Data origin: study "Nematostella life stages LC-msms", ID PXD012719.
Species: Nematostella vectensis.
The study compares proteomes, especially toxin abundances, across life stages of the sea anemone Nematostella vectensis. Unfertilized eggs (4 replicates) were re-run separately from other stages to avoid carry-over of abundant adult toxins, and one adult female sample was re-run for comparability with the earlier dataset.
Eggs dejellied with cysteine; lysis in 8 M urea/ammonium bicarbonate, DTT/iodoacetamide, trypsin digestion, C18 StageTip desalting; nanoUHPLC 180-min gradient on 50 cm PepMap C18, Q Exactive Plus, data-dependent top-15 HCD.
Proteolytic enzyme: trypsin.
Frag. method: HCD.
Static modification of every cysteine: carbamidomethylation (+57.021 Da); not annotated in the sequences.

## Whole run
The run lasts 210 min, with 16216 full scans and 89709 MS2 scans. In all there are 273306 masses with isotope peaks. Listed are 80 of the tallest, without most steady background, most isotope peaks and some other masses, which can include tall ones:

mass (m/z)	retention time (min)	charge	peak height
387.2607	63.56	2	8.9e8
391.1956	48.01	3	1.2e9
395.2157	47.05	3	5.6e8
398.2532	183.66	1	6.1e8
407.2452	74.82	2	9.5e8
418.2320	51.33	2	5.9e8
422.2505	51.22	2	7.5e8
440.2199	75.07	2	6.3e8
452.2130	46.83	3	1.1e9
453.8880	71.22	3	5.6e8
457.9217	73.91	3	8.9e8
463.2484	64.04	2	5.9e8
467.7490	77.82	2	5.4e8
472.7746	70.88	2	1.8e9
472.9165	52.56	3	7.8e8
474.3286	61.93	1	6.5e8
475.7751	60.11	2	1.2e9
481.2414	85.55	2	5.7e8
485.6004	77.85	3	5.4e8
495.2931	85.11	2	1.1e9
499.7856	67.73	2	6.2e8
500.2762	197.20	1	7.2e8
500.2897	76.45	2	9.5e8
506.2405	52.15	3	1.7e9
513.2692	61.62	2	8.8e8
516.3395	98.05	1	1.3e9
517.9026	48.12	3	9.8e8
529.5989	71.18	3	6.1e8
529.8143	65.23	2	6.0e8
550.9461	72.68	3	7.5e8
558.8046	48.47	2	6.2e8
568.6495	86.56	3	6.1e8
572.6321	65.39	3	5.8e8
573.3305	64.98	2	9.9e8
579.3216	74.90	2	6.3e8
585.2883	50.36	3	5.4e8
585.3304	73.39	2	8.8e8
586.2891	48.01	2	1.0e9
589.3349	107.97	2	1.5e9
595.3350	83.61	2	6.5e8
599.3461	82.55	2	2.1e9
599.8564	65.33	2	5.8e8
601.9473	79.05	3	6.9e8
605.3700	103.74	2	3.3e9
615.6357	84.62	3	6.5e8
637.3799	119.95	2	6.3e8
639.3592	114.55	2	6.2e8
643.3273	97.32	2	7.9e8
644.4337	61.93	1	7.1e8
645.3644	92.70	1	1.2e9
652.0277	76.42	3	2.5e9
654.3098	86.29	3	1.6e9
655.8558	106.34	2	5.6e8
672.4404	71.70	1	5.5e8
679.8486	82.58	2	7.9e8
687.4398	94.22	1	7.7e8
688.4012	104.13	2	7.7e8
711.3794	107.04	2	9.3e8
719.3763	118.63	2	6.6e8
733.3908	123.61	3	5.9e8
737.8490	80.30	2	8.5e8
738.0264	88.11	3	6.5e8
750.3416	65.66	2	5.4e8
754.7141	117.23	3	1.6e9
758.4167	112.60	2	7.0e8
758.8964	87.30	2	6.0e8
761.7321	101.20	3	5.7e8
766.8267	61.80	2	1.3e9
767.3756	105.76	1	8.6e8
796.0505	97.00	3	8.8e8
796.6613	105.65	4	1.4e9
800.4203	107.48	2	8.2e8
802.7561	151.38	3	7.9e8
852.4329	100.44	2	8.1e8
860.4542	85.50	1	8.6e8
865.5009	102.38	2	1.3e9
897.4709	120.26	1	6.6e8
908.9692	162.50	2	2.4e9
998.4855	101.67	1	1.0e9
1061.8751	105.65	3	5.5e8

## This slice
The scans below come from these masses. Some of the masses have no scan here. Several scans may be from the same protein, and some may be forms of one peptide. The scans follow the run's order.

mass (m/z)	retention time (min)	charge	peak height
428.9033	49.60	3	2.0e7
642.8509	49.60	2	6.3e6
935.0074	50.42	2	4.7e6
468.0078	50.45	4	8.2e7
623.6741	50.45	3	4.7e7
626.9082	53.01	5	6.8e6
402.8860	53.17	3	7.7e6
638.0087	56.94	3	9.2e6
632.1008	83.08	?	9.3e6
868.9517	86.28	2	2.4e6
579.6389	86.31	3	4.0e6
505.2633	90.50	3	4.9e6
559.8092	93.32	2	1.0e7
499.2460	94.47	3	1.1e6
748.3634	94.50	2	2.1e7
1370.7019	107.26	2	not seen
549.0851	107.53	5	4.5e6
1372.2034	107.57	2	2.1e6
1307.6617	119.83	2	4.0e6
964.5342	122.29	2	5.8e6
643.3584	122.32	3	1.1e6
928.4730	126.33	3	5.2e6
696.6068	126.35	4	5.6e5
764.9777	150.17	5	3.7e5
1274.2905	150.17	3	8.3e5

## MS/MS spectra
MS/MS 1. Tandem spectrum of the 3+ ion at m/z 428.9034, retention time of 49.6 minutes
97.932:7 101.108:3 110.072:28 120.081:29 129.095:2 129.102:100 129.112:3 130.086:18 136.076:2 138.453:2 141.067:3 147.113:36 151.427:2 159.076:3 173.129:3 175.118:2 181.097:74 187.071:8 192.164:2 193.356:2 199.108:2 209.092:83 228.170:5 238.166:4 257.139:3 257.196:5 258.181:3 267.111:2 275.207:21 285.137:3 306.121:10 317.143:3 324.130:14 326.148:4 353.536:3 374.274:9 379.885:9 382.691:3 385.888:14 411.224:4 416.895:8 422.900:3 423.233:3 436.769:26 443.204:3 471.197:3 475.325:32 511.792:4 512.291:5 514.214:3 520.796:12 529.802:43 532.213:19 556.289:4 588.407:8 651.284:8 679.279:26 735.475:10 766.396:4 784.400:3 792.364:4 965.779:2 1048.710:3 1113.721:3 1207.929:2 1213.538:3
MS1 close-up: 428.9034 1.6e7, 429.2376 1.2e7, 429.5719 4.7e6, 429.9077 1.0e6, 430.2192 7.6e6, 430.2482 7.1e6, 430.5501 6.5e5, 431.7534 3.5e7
Assignment: EPGEHFLTVKK (99%)
Peak labels: 101.108 = immonium K; 110.072 = immonium H; 120.081 = immonium F; 129.102 = y1-H2O; 130.086 = y1-NH3; 147.113 = y1; 159.076 = internal GE-CO; 187.071 = internal GE; 199.108 = a2; 209.092 = b2-H2O; 228.170 = internal VK; 238.166 = y4^2+; 257.196 = y2-H2O; 258.181 = y2-NH3; 267.111 = internal EH; 275.207 = y2; 306.121 = internal GEH-H2O; 324.130 = internal GEH; 353.536 = y9^3+; 374.274 = y3; 385.888 = y10^3+; 422.900 = prec-H2O^3+; 423.233 = prec-H2O^3+ M+1; 436.769 = y7^2+; 471.197 = internal GEHF; 475.325 = y4; 520.796 = y9-H2O^2+; 529.802 = y9^2+; 532.213 = b5-H2O; 588.407 = y5; 679.279 = b6-H2O; 735.475 = y6; 792.364 = b7-H2O

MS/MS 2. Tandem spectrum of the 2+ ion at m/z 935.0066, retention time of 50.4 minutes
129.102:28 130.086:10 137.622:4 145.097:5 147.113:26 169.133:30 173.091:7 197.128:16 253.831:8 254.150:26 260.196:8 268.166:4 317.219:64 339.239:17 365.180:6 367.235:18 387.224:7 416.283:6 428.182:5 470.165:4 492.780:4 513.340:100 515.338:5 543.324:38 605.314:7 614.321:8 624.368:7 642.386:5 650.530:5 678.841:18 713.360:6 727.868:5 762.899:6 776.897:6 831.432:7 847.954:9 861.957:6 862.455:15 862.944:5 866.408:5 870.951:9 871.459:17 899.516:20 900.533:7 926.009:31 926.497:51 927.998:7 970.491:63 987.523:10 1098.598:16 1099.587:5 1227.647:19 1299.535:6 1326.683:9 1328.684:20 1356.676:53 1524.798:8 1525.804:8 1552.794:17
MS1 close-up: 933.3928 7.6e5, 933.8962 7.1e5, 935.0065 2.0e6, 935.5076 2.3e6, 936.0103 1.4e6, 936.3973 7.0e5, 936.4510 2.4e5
Assignment: ATITRPNTDKEEPVGLK (99%)
Peak labels: 129.102 = y1-H2O; 130.086 = y1-NH3; 145.097 = a2; 147.113 = y1; 169.133 = internal PV-CO; 173.091 = b2; 197.128 = internal PV; 254.150 = internal PVG; 260.196 = y2; 268.166 = b3-H2O; 317.219 = y3; 367.235 = internal PVGL; 387.224 = b4; 416.283 = y4; 513.340 = y5; 543.324 = b5; 605.314 = b11-H2O^2+; 614.321 = b11^2+; 624.368 = y6-H2O; 642.386 = y6; 678.841 = b12^2+; 776.897 = b14^2+; 861.957 = b16^2+; 899.516 = y8; 926.009 = prec-H2O^2+; 926.497 = prec-NH3^2+; 970.491 = b9; 1098.598 = b10; 1227.647 = b11; 1326.683 = y12; 1328.684 = a12; 1356.676 = b12; 1524.798 = a14; 1525.804 = a14 M+1; 1552.794 = b14

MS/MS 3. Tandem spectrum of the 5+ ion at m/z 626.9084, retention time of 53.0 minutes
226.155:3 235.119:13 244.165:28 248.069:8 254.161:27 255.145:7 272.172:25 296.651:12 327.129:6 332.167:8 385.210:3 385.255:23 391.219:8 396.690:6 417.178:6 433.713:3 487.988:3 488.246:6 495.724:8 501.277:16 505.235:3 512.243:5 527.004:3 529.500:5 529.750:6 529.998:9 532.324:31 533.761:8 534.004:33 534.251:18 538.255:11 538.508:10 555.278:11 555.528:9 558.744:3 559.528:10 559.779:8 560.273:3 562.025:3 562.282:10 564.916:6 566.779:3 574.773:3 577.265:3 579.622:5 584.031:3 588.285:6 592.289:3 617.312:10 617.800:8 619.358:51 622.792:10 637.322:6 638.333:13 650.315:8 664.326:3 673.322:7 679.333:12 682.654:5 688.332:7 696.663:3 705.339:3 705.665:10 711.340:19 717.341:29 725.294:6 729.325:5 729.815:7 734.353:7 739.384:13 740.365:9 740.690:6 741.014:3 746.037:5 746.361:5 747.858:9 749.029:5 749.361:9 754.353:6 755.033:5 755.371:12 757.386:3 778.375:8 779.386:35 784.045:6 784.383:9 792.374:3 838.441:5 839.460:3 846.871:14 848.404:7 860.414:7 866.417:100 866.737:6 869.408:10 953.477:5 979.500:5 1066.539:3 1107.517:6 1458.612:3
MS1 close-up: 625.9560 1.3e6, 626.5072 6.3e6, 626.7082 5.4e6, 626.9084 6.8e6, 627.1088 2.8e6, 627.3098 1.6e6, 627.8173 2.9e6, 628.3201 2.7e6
Assignment: RPHSNAEESVHLHKNPDNSISCSFLPR at M+2 (85%); alternatively RPHSNAEESVHLHKN(+0.98)PDNSISCSFLPR at M+1 (10%)
Peak labels (top candidate): 235.119 = internal PH; 248.069 = internal SC; 254.161 = b2; 255.145 = y2-NH3; 272.172 = y2; 296.651 = b5^2+; 327.129 = internal NPD; 332.167 = b6^2+; 385.255 = y3; 391.219 = b3; 396.690 = b7^2+; 433.713 = y7^2+; 495.724 = b9-H2O^2+; 532.324 = y4; 579.622 = b15^3+; 592.289 = b5; 619.358 = y5; 622.792 = b11^2+; 650.315 = b17^3+; 679.333 = b12^2+; 688.332 = b18^3+; 717.341 = b19^3+; 747.858 = b13^2+; 755.033 = b20^3+; 755.371 = b20^3+ M+1; 779.386 = y6; 784.045 = b21^3+; 784.383 = b21^3+ M+1; 792.374 = b7; 848.404 = y7-H2O; 860.414 = b15-NH3^2+; 866.417 = y7; 979.500 = y8; 1066.539 = y9; 1107.517 = b10

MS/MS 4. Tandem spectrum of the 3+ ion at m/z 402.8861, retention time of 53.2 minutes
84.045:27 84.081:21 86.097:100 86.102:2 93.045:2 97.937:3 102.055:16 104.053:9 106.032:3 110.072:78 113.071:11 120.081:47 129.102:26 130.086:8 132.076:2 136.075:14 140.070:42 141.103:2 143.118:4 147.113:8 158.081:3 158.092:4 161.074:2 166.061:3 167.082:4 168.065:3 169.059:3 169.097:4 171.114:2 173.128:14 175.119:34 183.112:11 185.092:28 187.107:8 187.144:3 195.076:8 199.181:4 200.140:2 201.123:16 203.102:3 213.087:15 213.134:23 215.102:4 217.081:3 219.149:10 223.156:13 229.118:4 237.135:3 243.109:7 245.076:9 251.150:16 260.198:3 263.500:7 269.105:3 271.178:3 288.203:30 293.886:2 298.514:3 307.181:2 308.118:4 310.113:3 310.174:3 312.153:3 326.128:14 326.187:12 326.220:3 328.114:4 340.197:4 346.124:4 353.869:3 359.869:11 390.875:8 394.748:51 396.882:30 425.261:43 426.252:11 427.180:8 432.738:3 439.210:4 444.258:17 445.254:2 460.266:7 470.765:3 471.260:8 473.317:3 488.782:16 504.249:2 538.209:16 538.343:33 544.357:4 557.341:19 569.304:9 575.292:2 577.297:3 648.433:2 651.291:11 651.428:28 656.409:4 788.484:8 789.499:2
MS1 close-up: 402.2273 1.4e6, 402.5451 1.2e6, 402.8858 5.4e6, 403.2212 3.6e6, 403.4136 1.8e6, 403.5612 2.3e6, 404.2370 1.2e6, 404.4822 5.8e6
Assignment: ETGMHLIHIR (99%)
Peak labels: 84.045 = immonium E-H2O; 86.097 = immonium L/I; 102.055 = a1; 104.053 = immonium M; 110.072 = immonium H; 158.092 = y1-NH3; 175.119 = y1; 203.102 = a2; 213.087 = b2-H2O; 213.134 = y3^2+; 223.156 = internal HL-CO; 251.150 = internal HL; 269.105 = internal MH; 271.178 = y2-NH3; 288.203 = y2; 307.181 = y7^3+; 326.128 = internal GMH; 326.187 = y8^3+; 326.220 = y5^2+; 359.869 = y9^3+; 394.748 = y6^2+; 396.882 = prec-H2O^3+; 425.261 = y3; 439.210 = internal GMHL; 460.266 = y7^2+; 488.782 = y8^2+; 538.209 = b5-H2O; 538.343 = y4; 651.291 = b6-H2O; 651.428 = y5; 788.484 = y6

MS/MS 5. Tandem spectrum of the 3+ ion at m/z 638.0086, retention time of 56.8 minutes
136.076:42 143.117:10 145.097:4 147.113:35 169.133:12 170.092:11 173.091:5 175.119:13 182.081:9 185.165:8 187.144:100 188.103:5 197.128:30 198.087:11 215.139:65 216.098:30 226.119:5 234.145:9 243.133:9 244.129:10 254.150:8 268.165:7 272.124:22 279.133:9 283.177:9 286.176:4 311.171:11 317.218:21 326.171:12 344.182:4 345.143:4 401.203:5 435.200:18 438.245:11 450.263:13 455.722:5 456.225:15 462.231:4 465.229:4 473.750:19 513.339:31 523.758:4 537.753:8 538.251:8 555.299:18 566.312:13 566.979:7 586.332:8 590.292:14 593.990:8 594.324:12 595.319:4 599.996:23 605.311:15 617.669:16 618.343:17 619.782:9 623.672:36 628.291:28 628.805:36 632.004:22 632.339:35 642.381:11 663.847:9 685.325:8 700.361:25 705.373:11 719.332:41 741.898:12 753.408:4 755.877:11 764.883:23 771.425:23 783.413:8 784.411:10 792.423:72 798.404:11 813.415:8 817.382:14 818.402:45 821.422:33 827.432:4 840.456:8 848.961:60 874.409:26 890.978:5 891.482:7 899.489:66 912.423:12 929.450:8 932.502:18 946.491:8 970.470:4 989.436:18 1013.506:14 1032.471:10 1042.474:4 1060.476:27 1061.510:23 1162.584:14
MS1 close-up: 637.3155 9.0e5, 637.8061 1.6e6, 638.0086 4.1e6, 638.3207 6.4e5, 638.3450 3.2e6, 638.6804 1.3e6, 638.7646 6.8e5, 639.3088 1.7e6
Compared with scan 2, the neutral mass is about 43.01 Da heavier. Shared peaks include scan 2's y1, y3, y5 and y6. Shifted by that mass, divided by the ion's charge: scan 2's b2 to 216.098, b5 to 586.332, b9 to 1013.506, b14^2+ to 798.404.
Assignment: (+43.01)-ATITRPNTDKEEPVGLK (80%)
Peak labels: 147.113 = y1; 188.103 = a2; 198.087 = b2-H2O; 216.098 = b2; 254.150 = internal PVG; 311.171 = b3-H2O; 317.218 = y3; 326.171 = internal EPV; 450.263 = y8^2+; 513.339 = y5; 566.312 = y15^3+; 586.332 = b5; 599.996 = y16^3+; 632.004 = prec-H2O^3+; 632.339 = prec-NH3^3+; 642.381 = y6; 663.847 = y12^2+; 741.898 = y13^2+; 753.408 = y7-H2O; 771.425 = y7; 783.413 = y14-H2O^2+; 792.423 = y14^2+; 798.404 = b14^2+; 818.402 = b15-NH3^2+; 840.456 = y15-NH3^2+; 848.961 = y15^2+; 890.978 = y16-NH3^2+; 891.482 = y16-NH3^2+ M+1; 899.489 = y16^2+; 1013.506 = b9

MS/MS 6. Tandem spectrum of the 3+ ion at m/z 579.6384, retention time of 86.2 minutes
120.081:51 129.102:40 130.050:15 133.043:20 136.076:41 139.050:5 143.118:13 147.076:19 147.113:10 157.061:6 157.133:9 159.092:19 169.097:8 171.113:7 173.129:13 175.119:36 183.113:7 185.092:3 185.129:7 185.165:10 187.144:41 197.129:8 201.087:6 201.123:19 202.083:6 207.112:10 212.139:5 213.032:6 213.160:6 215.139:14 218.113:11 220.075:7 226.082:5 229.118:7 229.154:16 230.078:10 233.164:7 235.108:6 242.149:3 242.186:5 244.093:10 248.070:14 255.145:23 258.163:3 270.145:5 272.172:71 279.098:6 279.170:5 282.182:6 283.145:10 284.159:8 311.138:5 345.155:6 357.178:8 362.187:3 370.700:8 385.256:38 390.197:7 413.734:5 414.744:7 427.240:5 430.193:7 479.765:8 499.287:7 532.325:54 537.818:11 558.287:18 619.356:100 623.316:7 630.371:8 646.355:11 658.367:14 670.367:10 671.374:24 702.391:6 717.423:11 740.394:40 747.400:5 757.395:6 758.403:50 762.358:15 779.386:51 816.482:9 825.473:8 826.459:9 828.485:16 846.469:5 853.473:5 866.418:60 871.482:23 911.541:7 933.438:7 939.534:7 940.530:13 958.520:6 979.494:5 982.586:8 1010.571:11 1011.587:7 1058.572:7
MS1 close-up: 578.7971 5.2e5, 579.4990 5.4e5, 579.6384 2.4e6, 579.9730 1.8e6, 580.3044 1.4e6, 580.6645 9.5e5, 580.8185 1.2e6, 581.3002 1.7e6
Assignment: KLNSDLSLSCSFIPR (99%)
Peak labels: 120.081 = immonium F; 133.043 = immonium C(cam); 173.129 = internal LS-CO; 175.119 = y1; 183.113 = internal LS-H2O; 201.123 = internal LS; 202.083 = internal NS; 207.112 = internal SF-CO; 220.075 = internal SC-CO; 229.118 = internal DL; 235.108 = internal SF; 242.186 = b2; 248.070 = internal SC; 255.145 = y2-NH3; 272.172 = y2; 370.700 = b7-H2O^2+; 385.256 = y3; 390.197 = y6^2+; 427.240 = b8-H2O^2+; 430.193 = internal LNSD; 479.765 = b9^2+; 532.325 = y4; 558.287 = b5; 619.356 = y5; 671.374 = b6; 740.394 = b7-H2O; 758.403 = b7; 762.358 = y6-NH3; 779.386 = y6; 853.473 = b8-H2O; 866.418 = y7; 871.482 = b8; 958.520 = b9; 979.494 = y8

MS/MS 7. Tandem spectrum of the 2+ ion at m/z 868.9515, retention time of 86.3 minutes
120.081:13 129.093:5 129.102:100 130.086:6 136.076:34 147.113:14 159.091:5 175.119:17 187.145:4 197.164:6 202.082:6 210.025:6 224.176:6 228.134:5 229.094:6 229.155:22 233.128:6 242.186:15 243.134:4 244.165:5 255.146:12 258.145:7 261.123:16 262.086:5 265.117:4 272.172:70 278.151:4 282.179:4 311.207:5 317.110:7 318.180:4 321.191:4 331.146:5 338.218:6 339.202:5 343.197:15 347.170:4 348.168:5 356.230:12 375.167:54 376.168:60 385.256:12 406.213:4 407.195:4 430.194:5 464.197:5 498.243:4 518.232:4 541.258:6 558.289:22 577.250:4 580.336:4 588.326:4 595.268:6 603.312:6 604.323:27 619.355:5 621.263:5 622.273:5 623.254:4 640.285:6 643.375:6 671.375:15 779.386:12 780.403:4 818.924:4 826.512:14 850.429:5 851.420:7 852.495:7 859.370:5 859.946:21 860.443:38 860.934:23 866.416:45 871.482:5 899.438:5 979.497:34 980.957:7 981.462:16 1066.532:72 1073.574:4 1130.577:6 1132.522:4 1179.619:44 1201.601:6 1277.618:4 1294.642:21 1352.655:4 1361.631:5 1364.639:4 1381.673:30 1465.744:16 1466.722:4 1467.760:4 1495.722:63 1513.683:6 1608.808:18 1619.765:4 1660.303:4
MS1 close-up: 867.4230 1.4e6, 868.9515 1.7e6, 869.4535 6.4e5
The same neutral mass as scan 6, in a different charge state and at about the same time. The peaks in common include scan 6's b8, y1, y2, y3, y5, y6, y7 and y8.
Assignment: KLNSDLSLSCSFIPR (99%)
Peak labels: 120.081 = immonium F; 175.119 = y1; 202.082 = internal NS; 224.176 = b2-H2O; 228.134 = internal LN; 242.186 = b2; 255.146 = y2-NH3; 272.172 = y2; 317.110 = internal NSD; 338.218 = b3-H2O; 339.202 = b3-NH3; 356.230 = b3; 385.256 = y3; 430.194 = internal LNSD; 541.258 = b5-NH3; 558.289 = b5; 619.355 = y5; 643.375 = a6; 671.375 = b6; 779.386 = y6; 859.946 = prec-H2O^2+; 860.443 = prec-NH3^2+; 866.416 = y7; 871.482 = b8; 979.497 = y8; 1066.532 = y9; 1179.619 = y10; 1277.618 = y11-NH3; 1294.642 = y11; 1352.655 = b12; 1364.639 = y12-NH3; 1381.673 = y12; 1465.744 = b13; 1495.722 = y13; 1608.808 = y14

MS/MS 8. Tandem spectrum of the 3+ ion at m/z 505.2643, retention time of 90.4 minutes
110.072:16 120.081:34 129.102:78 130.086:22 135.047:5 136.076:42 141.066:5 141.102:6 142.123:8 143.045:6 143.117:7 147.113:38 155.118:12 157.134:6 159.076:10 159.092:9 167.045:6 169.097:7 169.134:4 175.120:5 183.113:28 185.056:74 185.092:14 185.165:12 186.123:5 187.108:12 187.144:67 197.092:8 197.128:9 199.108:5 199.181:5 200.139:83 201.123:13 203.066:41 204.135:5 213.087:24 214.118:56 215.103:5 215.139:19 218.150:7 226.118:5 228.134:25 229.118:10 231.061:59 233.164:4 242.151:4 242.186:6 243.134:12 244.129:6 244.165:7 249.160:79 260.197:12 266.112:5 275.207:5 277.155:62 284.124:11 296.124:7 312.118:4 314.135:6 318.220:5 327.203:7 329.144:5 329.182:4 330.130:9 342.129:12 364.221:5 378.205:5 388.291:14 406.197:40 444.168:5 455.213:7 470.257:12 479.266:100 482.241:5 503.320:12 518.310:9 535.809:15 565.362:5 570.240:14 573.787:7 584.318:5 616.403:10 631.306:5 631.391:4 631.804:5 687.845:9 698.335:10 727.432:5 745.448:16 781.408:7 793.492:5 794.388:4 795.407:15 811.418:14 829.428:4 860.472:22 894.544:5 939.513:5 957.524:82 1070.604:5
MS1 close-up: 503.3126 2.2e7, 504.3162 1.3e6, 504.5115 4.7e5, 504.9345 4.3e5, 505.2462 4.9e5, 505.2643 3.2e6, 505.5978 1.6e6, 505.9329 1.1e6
Assignment: DDVNLPDELDKLK (99%)
Peak labels: 129.102 = y1-H2O; 130.086 = y1-NH3; 147.113 = y1; 203.066 = a2; 231.061 = b2; 242.186 = y2-H2O; 260.197 = y2; 312.118 = b3-H2O; 327.203 = internal VNL; 329.144 = internal DVN; 330.130 = b3; 342.129 = internal PDE; 364.221 = y6-H2O^2+; 388.291 = y3; 444.168 = b4; 455.213 = internal LPDE; 470.257 = y8-H2O^2+; 479.266 = y8^2+; 503.320 = y4; 535.809 = y9^2+; 570.240 = internal PDELD; 584.318 = y10-NH3^2+; 616.403 = y5; 698.335 = internal PDELDK; 727.432 = y6-H2O; 745.448 = y6; 860.472 = y7; 939.513 = y8-H2O; 957.524 = y8; 1070.604 = y9

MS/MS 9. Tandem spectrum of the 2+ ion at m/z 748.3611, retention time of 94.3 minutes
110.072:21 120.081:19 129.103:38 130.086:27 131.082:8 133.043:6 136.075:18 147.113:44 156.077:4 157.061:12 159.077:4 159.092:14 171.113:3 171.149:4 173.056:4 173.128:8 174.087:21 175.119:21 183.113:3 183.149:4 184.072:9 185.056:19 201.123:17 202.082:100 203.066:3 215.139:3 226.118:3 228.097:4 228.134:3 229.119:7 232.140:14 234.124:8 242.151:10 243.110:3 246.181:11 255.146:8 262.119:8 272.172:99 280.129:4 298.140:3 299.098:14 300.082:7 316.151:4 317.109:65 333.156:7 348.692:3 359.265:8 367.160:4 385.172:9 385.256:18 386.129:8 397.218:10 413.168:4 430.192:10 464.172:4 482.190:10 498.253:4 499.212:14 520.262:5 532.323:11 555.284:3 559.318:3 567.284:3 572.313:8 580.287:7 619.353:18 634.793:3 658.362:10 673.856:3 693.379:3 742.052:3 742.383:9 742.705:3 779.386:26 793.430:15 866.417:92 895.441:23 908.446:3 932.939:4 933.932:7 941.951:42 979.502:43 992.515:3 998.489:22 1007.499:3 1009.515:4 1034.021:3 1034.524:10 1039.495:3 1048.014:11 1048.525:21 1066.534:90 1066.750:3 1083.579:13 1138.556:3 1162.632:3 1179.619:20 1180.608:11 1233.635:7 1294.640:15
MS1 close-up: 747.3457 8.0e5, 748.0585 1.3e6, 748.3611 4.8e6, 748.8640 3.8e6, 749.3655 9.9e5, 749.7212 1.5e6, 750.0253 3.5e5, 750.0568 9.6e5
Compared with scan 7, the neutral mass is about 241.18 Da lighter. The peaks in common include scan 7's y3, y5, y6, y7, y8, y9, y10 and y11. Shifted by that mass: that scan's b5 to 317.109 (b3 here), b6 to 430.192 (b4 here).
Assignment: NSDLSLSCSFIPR (99%)
Peak labels: 120.081 = immonium F; 133.043 = immonium C(cam); 173.128 = internal LS-CO; 174.087 = a2; 175.119 = y1; 183.113 = internal LS-H2O; 184.072 = b2-H2O; 185.056 = b2-NH3; 201.123 = internal LS; 202.082 = b2; 203.066 = internal SD; 229.119 = internal DL; 255.146 = y2-NH3; 272.172 = y2; 298.140 = internal SDL-H2O; 299.098 = b3-H2O; 300.082 = b3-NH3; 316.151 = internal SDL; 317.109 = b3; 385.256 = y3; 413.168 = b4-NH3; 430.192 = b4; 499.212 = b5-H2O; 532.323 = y4; 619.353 = y5; 779.386 = y6; 866.417 = y7; 979.502 = y8; 1048.525 = y9-H2O; 1066.534 = y9; 1179.619 = y10; 1294.640 = y11

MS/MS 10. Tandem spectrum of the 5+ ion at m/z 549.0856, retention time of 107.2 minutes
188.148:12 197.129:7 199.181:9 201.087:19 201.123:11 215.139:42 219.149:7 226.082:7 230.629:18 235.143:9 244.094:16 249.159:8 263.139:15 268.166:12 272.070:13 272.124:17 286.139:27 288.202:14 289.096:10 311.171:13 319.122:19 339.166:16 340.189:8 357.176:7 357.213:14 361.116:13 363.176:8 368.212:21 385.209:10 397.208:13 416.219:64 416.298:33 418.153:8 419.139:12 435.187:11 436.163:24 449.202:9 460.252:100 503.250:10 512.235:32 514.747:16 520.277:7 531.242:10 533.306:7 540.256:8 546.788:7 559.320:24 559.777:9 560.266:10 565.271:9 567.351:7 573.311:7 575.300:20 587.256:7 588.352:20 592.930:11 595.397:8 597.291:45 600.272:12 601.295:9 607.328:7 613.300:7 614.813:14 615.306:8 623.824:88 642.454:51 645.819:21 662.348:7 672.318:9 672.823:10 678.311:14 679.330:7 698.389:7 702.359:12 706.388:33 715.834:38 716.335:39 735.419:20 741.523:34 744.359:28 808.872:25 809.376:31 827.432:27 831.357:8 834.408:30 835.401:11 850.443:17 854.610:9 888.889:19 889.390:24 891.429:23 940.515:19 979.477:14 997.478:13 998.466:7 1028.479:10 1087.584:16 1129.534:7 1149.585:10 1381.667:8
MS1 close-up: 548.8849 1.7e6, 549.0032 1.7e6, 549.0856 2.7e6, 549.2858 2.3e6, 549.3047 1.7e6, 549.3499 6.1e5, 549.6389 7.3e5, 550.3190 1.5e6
Assignment: IGDVYPVGHTADVGIPGLEDFGDLRK at M+1 (90%)
Peak labels: 268.166 = internal GIP; 272.124 = internal GDV; 286.139 = b3; 357.213 = a4; 368.212 = y6^2+; 385.209 = b4; 397.208 = internal PGLE; 416.219 = y11^3+; 416.298 = y3; 435.187 = internal GDVY; 512.235 = internal PGLED; 546.788 = y9^2+; 575.300 = y10^2+; 588.352 = y5; 613.300 = b12^2+; 614.813 = y11-H2O^2+; 615.306 = y11-NH3^2+; 623.824 = y11^2+; 735.419 = y6; 850.443 = y7; 979.477 = y8; 1149.585 = y10; 1381.667 = b14

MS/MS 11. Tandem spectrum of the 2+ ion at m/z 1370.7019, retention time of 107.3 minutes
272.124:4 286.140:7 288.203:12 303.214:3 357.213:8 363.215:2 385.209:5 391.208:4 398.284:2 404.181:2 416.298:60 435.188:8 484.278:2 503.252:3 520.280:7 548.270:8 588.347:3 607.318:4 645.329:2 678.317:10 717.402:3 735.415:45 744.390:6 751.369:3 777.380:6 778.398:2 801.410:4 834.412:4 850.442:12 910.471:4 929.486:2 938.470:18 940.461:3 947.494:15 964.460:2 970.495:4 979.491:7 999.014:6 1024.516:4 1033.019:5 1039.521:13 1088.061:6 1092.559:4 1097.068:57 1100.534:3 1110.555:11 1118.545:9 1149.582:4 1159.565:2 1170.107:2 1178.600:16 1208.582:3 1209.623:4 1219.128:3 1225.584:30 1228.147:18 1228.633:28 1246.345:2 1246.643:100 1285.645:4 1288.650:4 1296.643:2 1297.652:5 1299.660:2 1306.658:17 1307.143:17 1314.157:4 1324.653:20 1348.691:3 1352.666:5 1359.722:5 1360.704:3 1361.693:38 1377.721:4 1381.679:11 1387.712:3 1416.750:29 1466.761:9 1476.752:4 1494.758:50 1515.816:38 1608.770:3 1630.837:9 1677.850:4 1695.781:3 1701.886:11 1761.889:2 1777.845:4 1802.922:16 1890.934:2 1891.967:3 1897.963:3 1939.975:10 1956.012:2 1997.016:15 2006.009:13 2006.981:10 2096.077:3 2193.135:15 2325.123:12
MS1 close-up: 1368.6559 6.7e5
Assignment: IGDVYPVGHTADVGIPGLEDFGDLRK (99%)
Peak labels: 272.124 = internal GDV; 286.140 = b3; 303.214 = y2; 357.213 = a4; 385.209 = b4; 391.208 = internal PVGH; 398.284 = y3-H2O; 416.298 = y3; 435.188 = internal GDVY; 520.280 = a5; 548.270 = b5; 588.347 = y5; 645.329 = b6; 717.402 = y6-H2O; 735.415 = y6; 744.390 = b7; 801.410 = b8; 850.442 = y7; 938.470 = b9; 970.495 = y18^2+; 979.491 = y8; 999.014 = y19^2+; 1039.521 = b10; 1088.061 = y21-H2O^2+; 1092.559 = y9; 1097.068 = y21^2+; 1110.555 = b11; 1149.582 = y10; 1170.107 = y22-NH3^2+; 1178.600 = y22^2+; 1219.128 = y23-H2O^2+; 1225.584 = b12; 1228.147 = y23^2+; 1228.633 = y11-H2O; 1246.643 = y11; 1285.645 = y24^2+; 1288.650 = b25-H2O^2+; 1297.652 = b25^2+; 1306.658 = b13-H2O; 1314.157 = y25^2+; 1324.653 = b13; 1359.722 = y12; 1361.693 = prec-H2O^2+; 1381.679 = b14; 1416.750 = y13; 1466.761 = a15; 1476.752 = b15-H2O; 1494.758 = b15; 1515.816 = y14; 1630.837 = y15; 1701.886 = y16; 1761.889 = b18; 1802.922 = y17; 1890.934 = b19; 1939.975 = y18; 1997.016 = y19; 2006.009 = b20; 2096.077 = y20; 2193.135 = y21; 2325.123 = b23

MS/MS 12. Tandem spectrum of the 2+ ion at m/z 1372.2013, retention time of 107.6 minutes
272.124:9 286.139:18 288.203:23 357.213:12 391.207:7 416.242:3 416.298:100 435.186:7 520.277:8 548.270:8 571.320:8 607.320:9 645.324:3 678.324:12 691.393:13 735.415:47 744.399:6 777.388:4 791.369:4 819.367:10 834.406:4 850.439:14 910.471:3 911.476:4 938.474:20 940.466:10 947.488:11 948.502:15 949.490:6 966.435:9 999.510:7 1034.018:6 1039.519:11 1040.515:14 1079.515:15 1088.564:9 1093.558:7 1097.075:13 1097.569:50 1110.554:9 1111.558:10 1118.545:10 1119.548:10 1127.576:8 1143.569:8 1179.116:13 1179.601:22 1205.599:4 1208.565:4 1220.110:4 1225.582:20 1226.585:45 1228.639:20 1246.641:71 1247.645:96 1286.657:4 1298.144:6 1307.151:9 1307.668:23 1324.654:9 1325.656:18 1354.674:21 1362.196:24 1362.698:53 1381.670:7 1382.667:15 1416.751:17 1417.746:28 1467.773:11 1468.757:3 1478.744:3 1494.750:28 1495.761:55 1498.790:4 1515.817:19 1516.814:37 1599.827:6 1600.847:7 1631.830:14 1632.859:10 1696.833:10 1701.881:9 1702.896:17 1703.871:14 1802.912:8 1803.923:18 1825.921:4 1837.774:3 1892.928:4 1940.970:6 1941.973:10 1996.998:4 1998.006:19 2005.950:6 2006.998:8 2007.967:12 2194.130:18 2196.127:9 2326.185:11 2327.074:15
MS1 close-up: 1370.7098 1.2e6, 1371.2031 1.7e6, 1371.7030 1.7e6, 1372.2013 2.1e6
Assignment: IGDVYPVGHTADVGIPGLEDFGDLRK at M+3 (99%)
Peak labels: 272.124 = internal GDV; 286.139 = b3; 391.207 = internal PVGH; 416.298 = y3; 435.186 = internal GDVY; 520.277 = a5; 548.270 = b5; 571.320 = y5-NH3; 645.324 = b6; 735.415 = y6; 744.399 = b7; 850.439 = y7; 910.471 = a9; 911.476 = a9 M+1; 938.474 = b9; 1039.519 = b10; 1040.515 = b10 M+1; 1088.564 = y21-NH3^2+; 1097.075 = y21^2+; 1097.569 = y21^2+ M+1; 1110.554 = b11; 1111.558 = b11 M+1; 1225.582 = b12; 1226.585 = b12 M+1; 1228.639 = y11-H2O; 1246.641 = y11; 1247.645 = y11 M+1; 1324.654 = b13; 1325.656 = b13 M+1; 1362.196 = prec-NH3^2+; 1362.698 = prec-NH3^2+ M+1; 1381.670 = b14; 1382.667 = b14 M+1; 1416.751 = y13; 1417.746 = y13 M+1; 1494.750 = b15; 1495.761 = b15 M+1; 1498.790 = y14-NH3; 1515.817 = y14; 1516.814 = y14 M+1; 1701.881 = y16; 1702.896 = y16 M+1; 1802.912 = y17; 1803.923 = y17 M+1; 1996.998 = y19; 1998.006 = y19 M+1

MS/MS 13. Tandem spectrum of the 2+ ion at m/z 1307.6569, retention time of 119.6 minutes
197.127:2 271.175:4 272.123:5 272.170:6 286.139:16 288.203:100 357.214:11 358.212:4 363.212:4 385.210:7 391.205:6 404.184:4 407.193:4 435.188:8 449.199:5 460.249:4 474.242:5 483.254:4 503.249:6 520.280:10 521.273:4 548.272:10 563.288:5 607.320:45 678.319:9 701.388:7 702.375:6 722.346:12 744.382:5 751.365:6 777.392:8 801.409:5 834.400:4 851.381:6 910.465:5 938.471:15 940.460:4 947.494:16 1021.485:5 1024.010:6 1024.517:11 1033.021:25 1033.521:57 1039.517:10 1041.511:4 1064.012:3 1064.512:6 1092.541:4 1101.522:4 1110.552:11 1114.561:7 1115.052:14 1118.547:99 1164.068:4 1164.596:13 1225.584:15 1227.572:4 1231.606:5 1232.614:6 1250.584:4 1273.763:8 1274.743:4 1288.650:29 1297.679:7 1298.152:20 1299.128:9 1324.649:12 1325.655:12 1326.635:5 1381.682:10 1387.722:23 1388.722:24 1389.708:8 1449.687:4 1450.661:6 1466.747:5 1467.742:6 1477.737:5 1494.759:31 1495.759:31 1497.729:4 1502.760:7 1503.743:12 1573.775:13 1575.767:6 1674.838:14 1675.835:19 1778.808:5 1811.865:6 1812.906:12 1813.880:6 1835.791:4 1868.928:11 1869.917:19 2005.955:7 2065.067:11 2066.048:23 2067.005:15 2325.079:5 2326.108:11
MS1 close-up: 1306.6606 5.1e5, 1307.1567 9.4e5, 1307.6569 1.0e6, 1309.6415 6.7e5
Assignment: IGDVYPVGHTADVGIPGLEDFGDLR at M+2 (99%)
Peak labels: 197.127 = internal PV; 271.175 = y2-NH3; 272.123 = internal GDV; 286.139 = b3; 288.203 = y2; 357.214 = a4; 385.210 = b4; 391.205 = internal PVGH; 435.188 = internal GDVY; 460.249 = y4; 520.280 = a5; 548.272 = b5; 607.320 = y5; 722.346 = y6; 744.382 = b7; 801.409 = b8; 851.381 = y7; 938.471 = b9; 1021.485 = y9; 1024.010 = y20-H2O^2+; 1024.517 = y20-NH3^2+; 1033.021 = y20^2+; 1033.521 = y20^2+ M+1; 1039.517 = b10; 1092.541 = b11-H2O; 1101.522 = y10-NH3; 1110.552 = b11; 1114.561 = y21^2+; 1118.547 = y10; 1164.068 = y22^2+; 1225.584 = b12; 1288.650 = y12; 1298.152 = prec-NH3^2+; 1324.649 = b13; 1325.655 = b13 M+1; 1381.682 = b14; 1387.722 = y13; 1388.722 = y13 M+1; 1494.759 = b15; 1495.759 = b15 M+1; 1502.760 = y14; 1573.775 = y15; 1674.838 = y16; 1675.835 = y16 M+1; 1811.865 = y17; 1868.928 = y18; 1869.917 = y18 M+1; 2005.955 = b20; 2065.067 = y20; 2325.079 = b23

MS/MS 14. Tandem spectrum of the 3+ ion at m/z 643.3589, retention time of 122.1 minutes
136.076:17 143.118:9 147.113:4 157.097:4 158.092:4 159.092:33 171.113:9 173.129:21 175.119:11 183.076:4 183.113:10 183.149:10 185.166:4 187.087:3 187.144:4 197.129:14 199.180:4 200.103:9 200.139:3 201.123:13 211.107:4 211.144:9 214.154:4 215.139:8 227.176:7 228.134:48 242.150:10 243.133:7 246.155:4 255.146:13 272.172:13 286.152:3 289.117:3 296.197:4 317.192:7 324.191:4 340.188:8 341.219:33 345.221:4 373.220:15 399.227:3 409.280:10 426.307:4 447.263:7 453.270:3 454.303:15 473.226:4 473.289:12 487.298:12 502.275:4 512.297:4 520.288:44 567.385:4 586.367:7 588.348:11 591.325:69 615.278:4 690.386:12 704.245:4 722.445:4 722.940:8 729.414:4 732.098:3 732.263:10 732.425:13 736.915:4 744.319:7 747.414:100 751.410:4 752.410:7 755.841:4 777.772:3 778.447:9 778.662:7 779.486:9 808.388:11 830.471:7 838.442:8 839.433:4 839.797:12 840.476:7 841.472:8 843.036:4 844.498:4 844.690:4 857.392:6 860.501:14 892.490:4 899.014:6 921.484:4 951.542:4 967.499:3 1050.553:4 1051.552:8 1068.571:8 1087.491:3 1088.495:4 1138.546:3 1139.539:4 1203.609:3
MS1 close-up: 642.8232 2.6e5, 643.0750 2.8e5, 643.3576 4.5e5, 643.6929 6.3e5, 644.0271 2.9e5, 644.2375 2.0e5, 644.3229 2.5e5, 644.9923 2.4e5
Assignment: LNLLLNGDNTLGVAFTPR (99%)
Peak labels: 143.118 = internal LG-CO; 157.097 = internal GV; 158.092 = y1-NH3; 171.113 = internal LG; 175.119 = y1; 187.144 = internal TL-CO; 197.129 = internal TL-H2O; 199.180 = internal LL-CO; 200.139 = a2; 211.107 = b2-NH3; 215.139 = internal TL; 227.176 = internal LL; 228.134 = b2; 255.146 = y2-NH3; 272.172 = y2; 324.191 = b3-NH3; 341.219 = b3; 373.220 = y3; 426.307 = a4; 454.303 = b4; 502.275 = y4-H2O; 520.288 = y4; 567.385 = b5; 591.325 = y5; 747.414 = y7; 860.501 = y8; 1050.553 = b10-H2O; 1051.552 = b10-NH3; 1068.571 = b10

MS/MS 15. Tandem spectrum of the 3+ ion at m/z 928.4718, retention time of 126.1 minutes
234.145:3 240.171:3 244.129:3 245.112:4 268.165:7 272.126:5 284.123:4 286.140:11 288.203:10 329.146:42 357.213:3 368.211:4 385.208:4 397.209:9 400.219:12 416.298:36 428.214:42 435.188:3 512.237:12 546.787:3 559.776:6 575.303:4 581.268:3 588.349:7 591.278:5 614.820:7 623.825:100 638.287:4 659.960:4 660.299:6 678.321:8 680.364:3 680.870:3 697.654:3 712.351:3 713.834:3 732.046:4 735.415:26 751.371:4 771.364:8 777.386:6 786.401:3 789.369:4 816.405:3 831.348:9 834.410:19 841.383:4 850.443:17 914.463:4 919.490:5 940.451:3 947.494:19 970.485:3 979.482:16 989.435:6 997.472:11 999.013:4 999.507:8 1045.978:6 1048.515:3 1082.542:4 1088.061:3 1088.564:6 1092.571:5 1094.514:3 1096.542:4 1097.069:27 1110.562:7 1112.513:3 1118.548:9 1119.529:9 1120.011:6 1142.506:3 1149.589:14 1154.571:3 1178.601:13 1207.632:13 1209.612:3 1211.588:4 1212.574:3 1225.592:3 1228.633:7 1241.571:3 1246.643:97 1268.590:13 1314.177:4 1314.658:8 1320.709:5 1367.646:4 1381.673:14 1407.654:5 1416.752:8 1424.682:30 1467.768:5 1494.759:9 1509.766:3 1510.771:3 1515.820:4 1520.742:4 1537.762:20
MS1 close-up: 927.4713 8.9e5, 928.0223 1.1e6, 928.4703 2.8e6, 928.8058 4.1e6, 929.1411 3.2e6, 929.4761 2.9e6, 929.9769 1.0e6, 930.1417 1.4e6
Relative to scan 11, this peptide measures about 43.00 Da heavier. Shared peaks include scan 11's y9, y10, y11, y13, y14, y19^2+, y21^2+ and y22^2+. Shifted by that mass: that scan's b3 to 329.146, b4 to 428.214, b5 to 591.278, b12 to 1268.590, b13 to 1367.646.
Assignment: (+43.01)-IGDVYPVGHTADVGIPGLEDFGDLRK (85%)
Peak labels: 268.165 = internal GIP; 272.126 = internal GDV; 286.140 = internal ADV; 329.146 = b3; 368.211 = y6^2+; 385.208 = internal DVGI; 397.209 = internal PGLE; 400.219 = a4; 416.298 = y3; 428.214 = b4; 435.188 = internal GDVY; 512.237 = internal PGLED; 546.787 = y9^2+; 575.303 = y10^2+; 588.349 = y5; 591.278 = b5; 614.820 = y11-H2O^2+; 623.825 = y11^2+; 680.364 = y12^2+; 680.870 = y12^2+ M+1; 735.415 = y6; 850.443 = y7; 979.482 = y8; 999.013 = y19^2+; 999.507 = y19^2+ M+1; 1088.061 = y21-H2O^2+; 1088.564 = y21-NH3^2+; 1092.571 = y9; 1097.069 = y21^2+; 1149.589 = y10; 1178.601 = y22^2+; 1228.633 = y11-H2O; 1246.643 = y11; 1268.590 = b12; 1367.646 = b13; 1416.752 = y13; 1424.682 = b14; 1509.766 = a15; 1510.771 = a15 M+1; 1515.820 = y14; 1537.762 = b15

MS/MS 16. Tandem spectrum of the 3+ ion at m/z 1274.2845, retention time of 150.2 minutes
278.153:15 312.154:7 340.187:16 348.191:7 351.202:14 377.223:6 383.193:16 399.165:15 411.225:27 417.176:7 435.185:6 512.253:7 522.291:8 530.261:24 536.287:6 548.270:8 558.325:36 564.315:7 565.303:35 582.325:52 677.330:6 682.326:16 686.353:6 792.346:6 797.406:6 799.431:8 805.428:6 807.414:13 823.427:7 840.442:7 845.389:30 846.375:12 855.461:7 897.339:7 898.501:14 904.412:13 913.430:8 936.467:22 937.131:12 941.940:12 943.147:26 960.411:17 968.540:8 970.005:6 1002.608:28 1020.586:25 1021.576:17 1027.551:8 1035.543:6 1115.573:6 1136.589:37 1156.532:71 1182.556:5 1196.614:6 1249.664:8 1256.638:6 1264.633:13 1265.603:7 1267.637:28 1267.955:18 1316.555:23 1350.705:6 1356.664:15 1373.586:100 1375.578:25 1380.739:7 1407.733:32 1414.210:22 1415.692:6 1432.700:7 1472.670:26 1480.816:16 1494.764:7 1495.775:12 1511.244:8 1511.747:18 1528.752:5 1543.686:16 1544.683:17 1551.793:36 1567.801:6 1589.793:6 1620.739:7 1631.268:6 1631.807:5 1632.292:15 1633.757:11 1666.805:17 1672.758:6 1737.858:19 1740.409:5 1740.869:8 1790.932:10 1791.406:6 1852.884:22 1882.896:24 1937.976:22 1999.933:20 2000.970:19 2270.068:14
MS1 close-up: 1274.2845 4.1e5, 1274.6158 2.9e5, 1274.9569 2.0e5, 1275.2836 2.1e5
Assignment: DKQPIPGSPFSILVEAEEPIEAVGCPVDYCFDIK at M+1 (99%)
Peak labels: 312.154 = internal PVD; 340.187 = b6^2+; 348.191 = internal FSI; 411.225 = internal PIEA; 522.291 = y4; 558.325 = internal PFSIL; 564.315 = b5-H2O; 565.303 = b5-NH3; 582.325 = b5; 682.326 = y5; 805.428 = b8-H2O; 823.427 = b8; 840.442 = b16^2+; 845.389 = y6; 941.940 = y16^2+; 960.411 = y7; 1136.589 = b11-H2O; 1156.532 = y9; 1249.664 = b12-H2O; 1267.955 = prec-H2O^3+; 1316.555 = y10; 1373.586 = y11; 1380.739 = b13; 1472.670 = y12; 1543.686 = y13; 1544.683 = y13 M+1; 1672.758 = y14; 1790.932 = b17-H2O; 1852.884 = y33^2+; 1882.896 = y16; 1937.976 = b18

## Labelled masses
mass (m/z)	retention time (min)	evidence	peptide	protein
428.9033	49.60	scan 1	EPGEHFLTVKK	Calponin-homology (CH) domain-containing protein (A7RNL3)
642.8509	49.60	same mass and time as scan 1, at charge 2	EPGEHFLTVKK	Calponin-homology (CH) domain-containing protein (A7RNL3)
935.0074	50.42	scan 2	ATITRPNTDKEEPVGLK	Calponin-homology (CH) domain-containing protein (A7RNL3)
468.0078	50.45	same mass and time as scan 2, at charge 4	ATITRPNTDKEEPVGLK	Calponin-homology (CH) domain-containing protein (A7RNL3)
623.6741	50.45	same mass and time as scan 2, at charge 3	ATITRPNTDKEEPVGLK	Calponin-homology (CH) domain-containing protein (A7RNL3)
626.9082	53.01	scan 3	RPHSNAEESVHLHKNPDNSISCSFLPR at M+2	Calponin-homology (CH) domain-containing protein (A7RNL3)
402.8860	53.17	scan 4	ETGMHLIHIR	Calponin-homology (CH) domain-containing protein (A7RNL3)
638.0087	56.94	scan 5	(+43.01)-ATITRPNTDKEEPVGLK (uncertain)	Calponin-homology (CH) domain-containing protein (A7RNL3), if the peptide is right
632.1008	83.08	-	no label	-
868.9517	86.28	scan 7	KLNSDLSLSCSFIPR	Calponin-homology (CH) domain-containing protein (A7RNL3)
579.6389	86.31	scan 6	KLNSDLSLSCSFIPR	Calponin-homology (CH) domain-containing protein (A7RNL3)
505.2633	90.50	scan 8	DDVNLPDELDKLK	Calponin-homology (CH) domain-containing protein (A7RNL3)
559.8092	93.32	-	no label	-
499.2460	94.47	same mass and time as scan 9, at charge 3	NSDLSLSCSFIPR	Calponin-homology (CH) domain-containing protein (A7RNL3)
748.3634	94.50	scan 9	NSDLSLSCSFIPR	Calponin-homology (CH) domain-containing protein (A7RNL3)
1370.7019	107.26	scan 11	IGDVYPVGHTADVGIPGLEDFGDLRK	Calponin-homology (CH) domain-containing protein (A7RNL3)
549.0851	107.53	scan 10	IGDVYPVGHTADVGIPGLEDFGDLRK at M+1	Calponin-homology (CH) domain-containing protein (A7RNL3)
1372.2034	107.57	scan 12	IGDVYPVGHTADVGIPGLEDFGDLRK at M+3	Calponin-homology (CH) domain-containing protein (A7RNL3)
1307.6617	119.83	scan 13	IGDVYPVGHTADVGIPGLEDFGDLR at M+2	Calponin-homology (CH) domain-containing protein (A7RNL3)
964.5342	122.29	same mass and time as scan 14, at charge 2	LNLLLNGDNTLGVAFTPR	Calponin-homology (CH) domain-containing protein (A7RNL3)
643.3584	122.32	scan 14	LNLLLNGDNTLGVAFTPR	Calponin-homology (CH) domain-containing protein (A7RNL3)
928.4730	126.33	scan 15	(+43.01)-IGDVYPVGHTADVGIPGLEDFGDLRK	Calponin-homology (CH) domain-containing protein (A7RNL3)
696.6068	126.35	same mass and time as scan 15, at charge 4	(+43.01)-IGDVYPVGHTADVGIPGLEDFGDLRK	Calponin-homology (CH) domain-containing protein (A7RNL3)
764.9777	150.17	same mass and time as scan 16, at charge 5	DKQPIPGSPFSILVEAEEPIEAVGCPVDYCFDIK at M+1	Calponin-homology (CH) domain-containing protein (A7RNL3)
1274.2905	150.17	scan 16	DKQPIPGSPFSILVEAEEPIEAVGCPVDYCFDIK at M+1	Calponin-homology (CH) domain-containing protein (A7RNL3)

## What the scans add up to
- Scans 1, 2, 3, 4, 6, 7, 8, 9, 10, 11, 12, 13, 14, 15 and 16: 11 peptides of Calponin-homology (CH) domain-containing protein (NEMVEDRAFT_v1g239614, A7RNL3). These scans cover residues 2246-2271, 2278-2403 and 2464-2481 of its 3367 residues. Scan 5 may belong here too.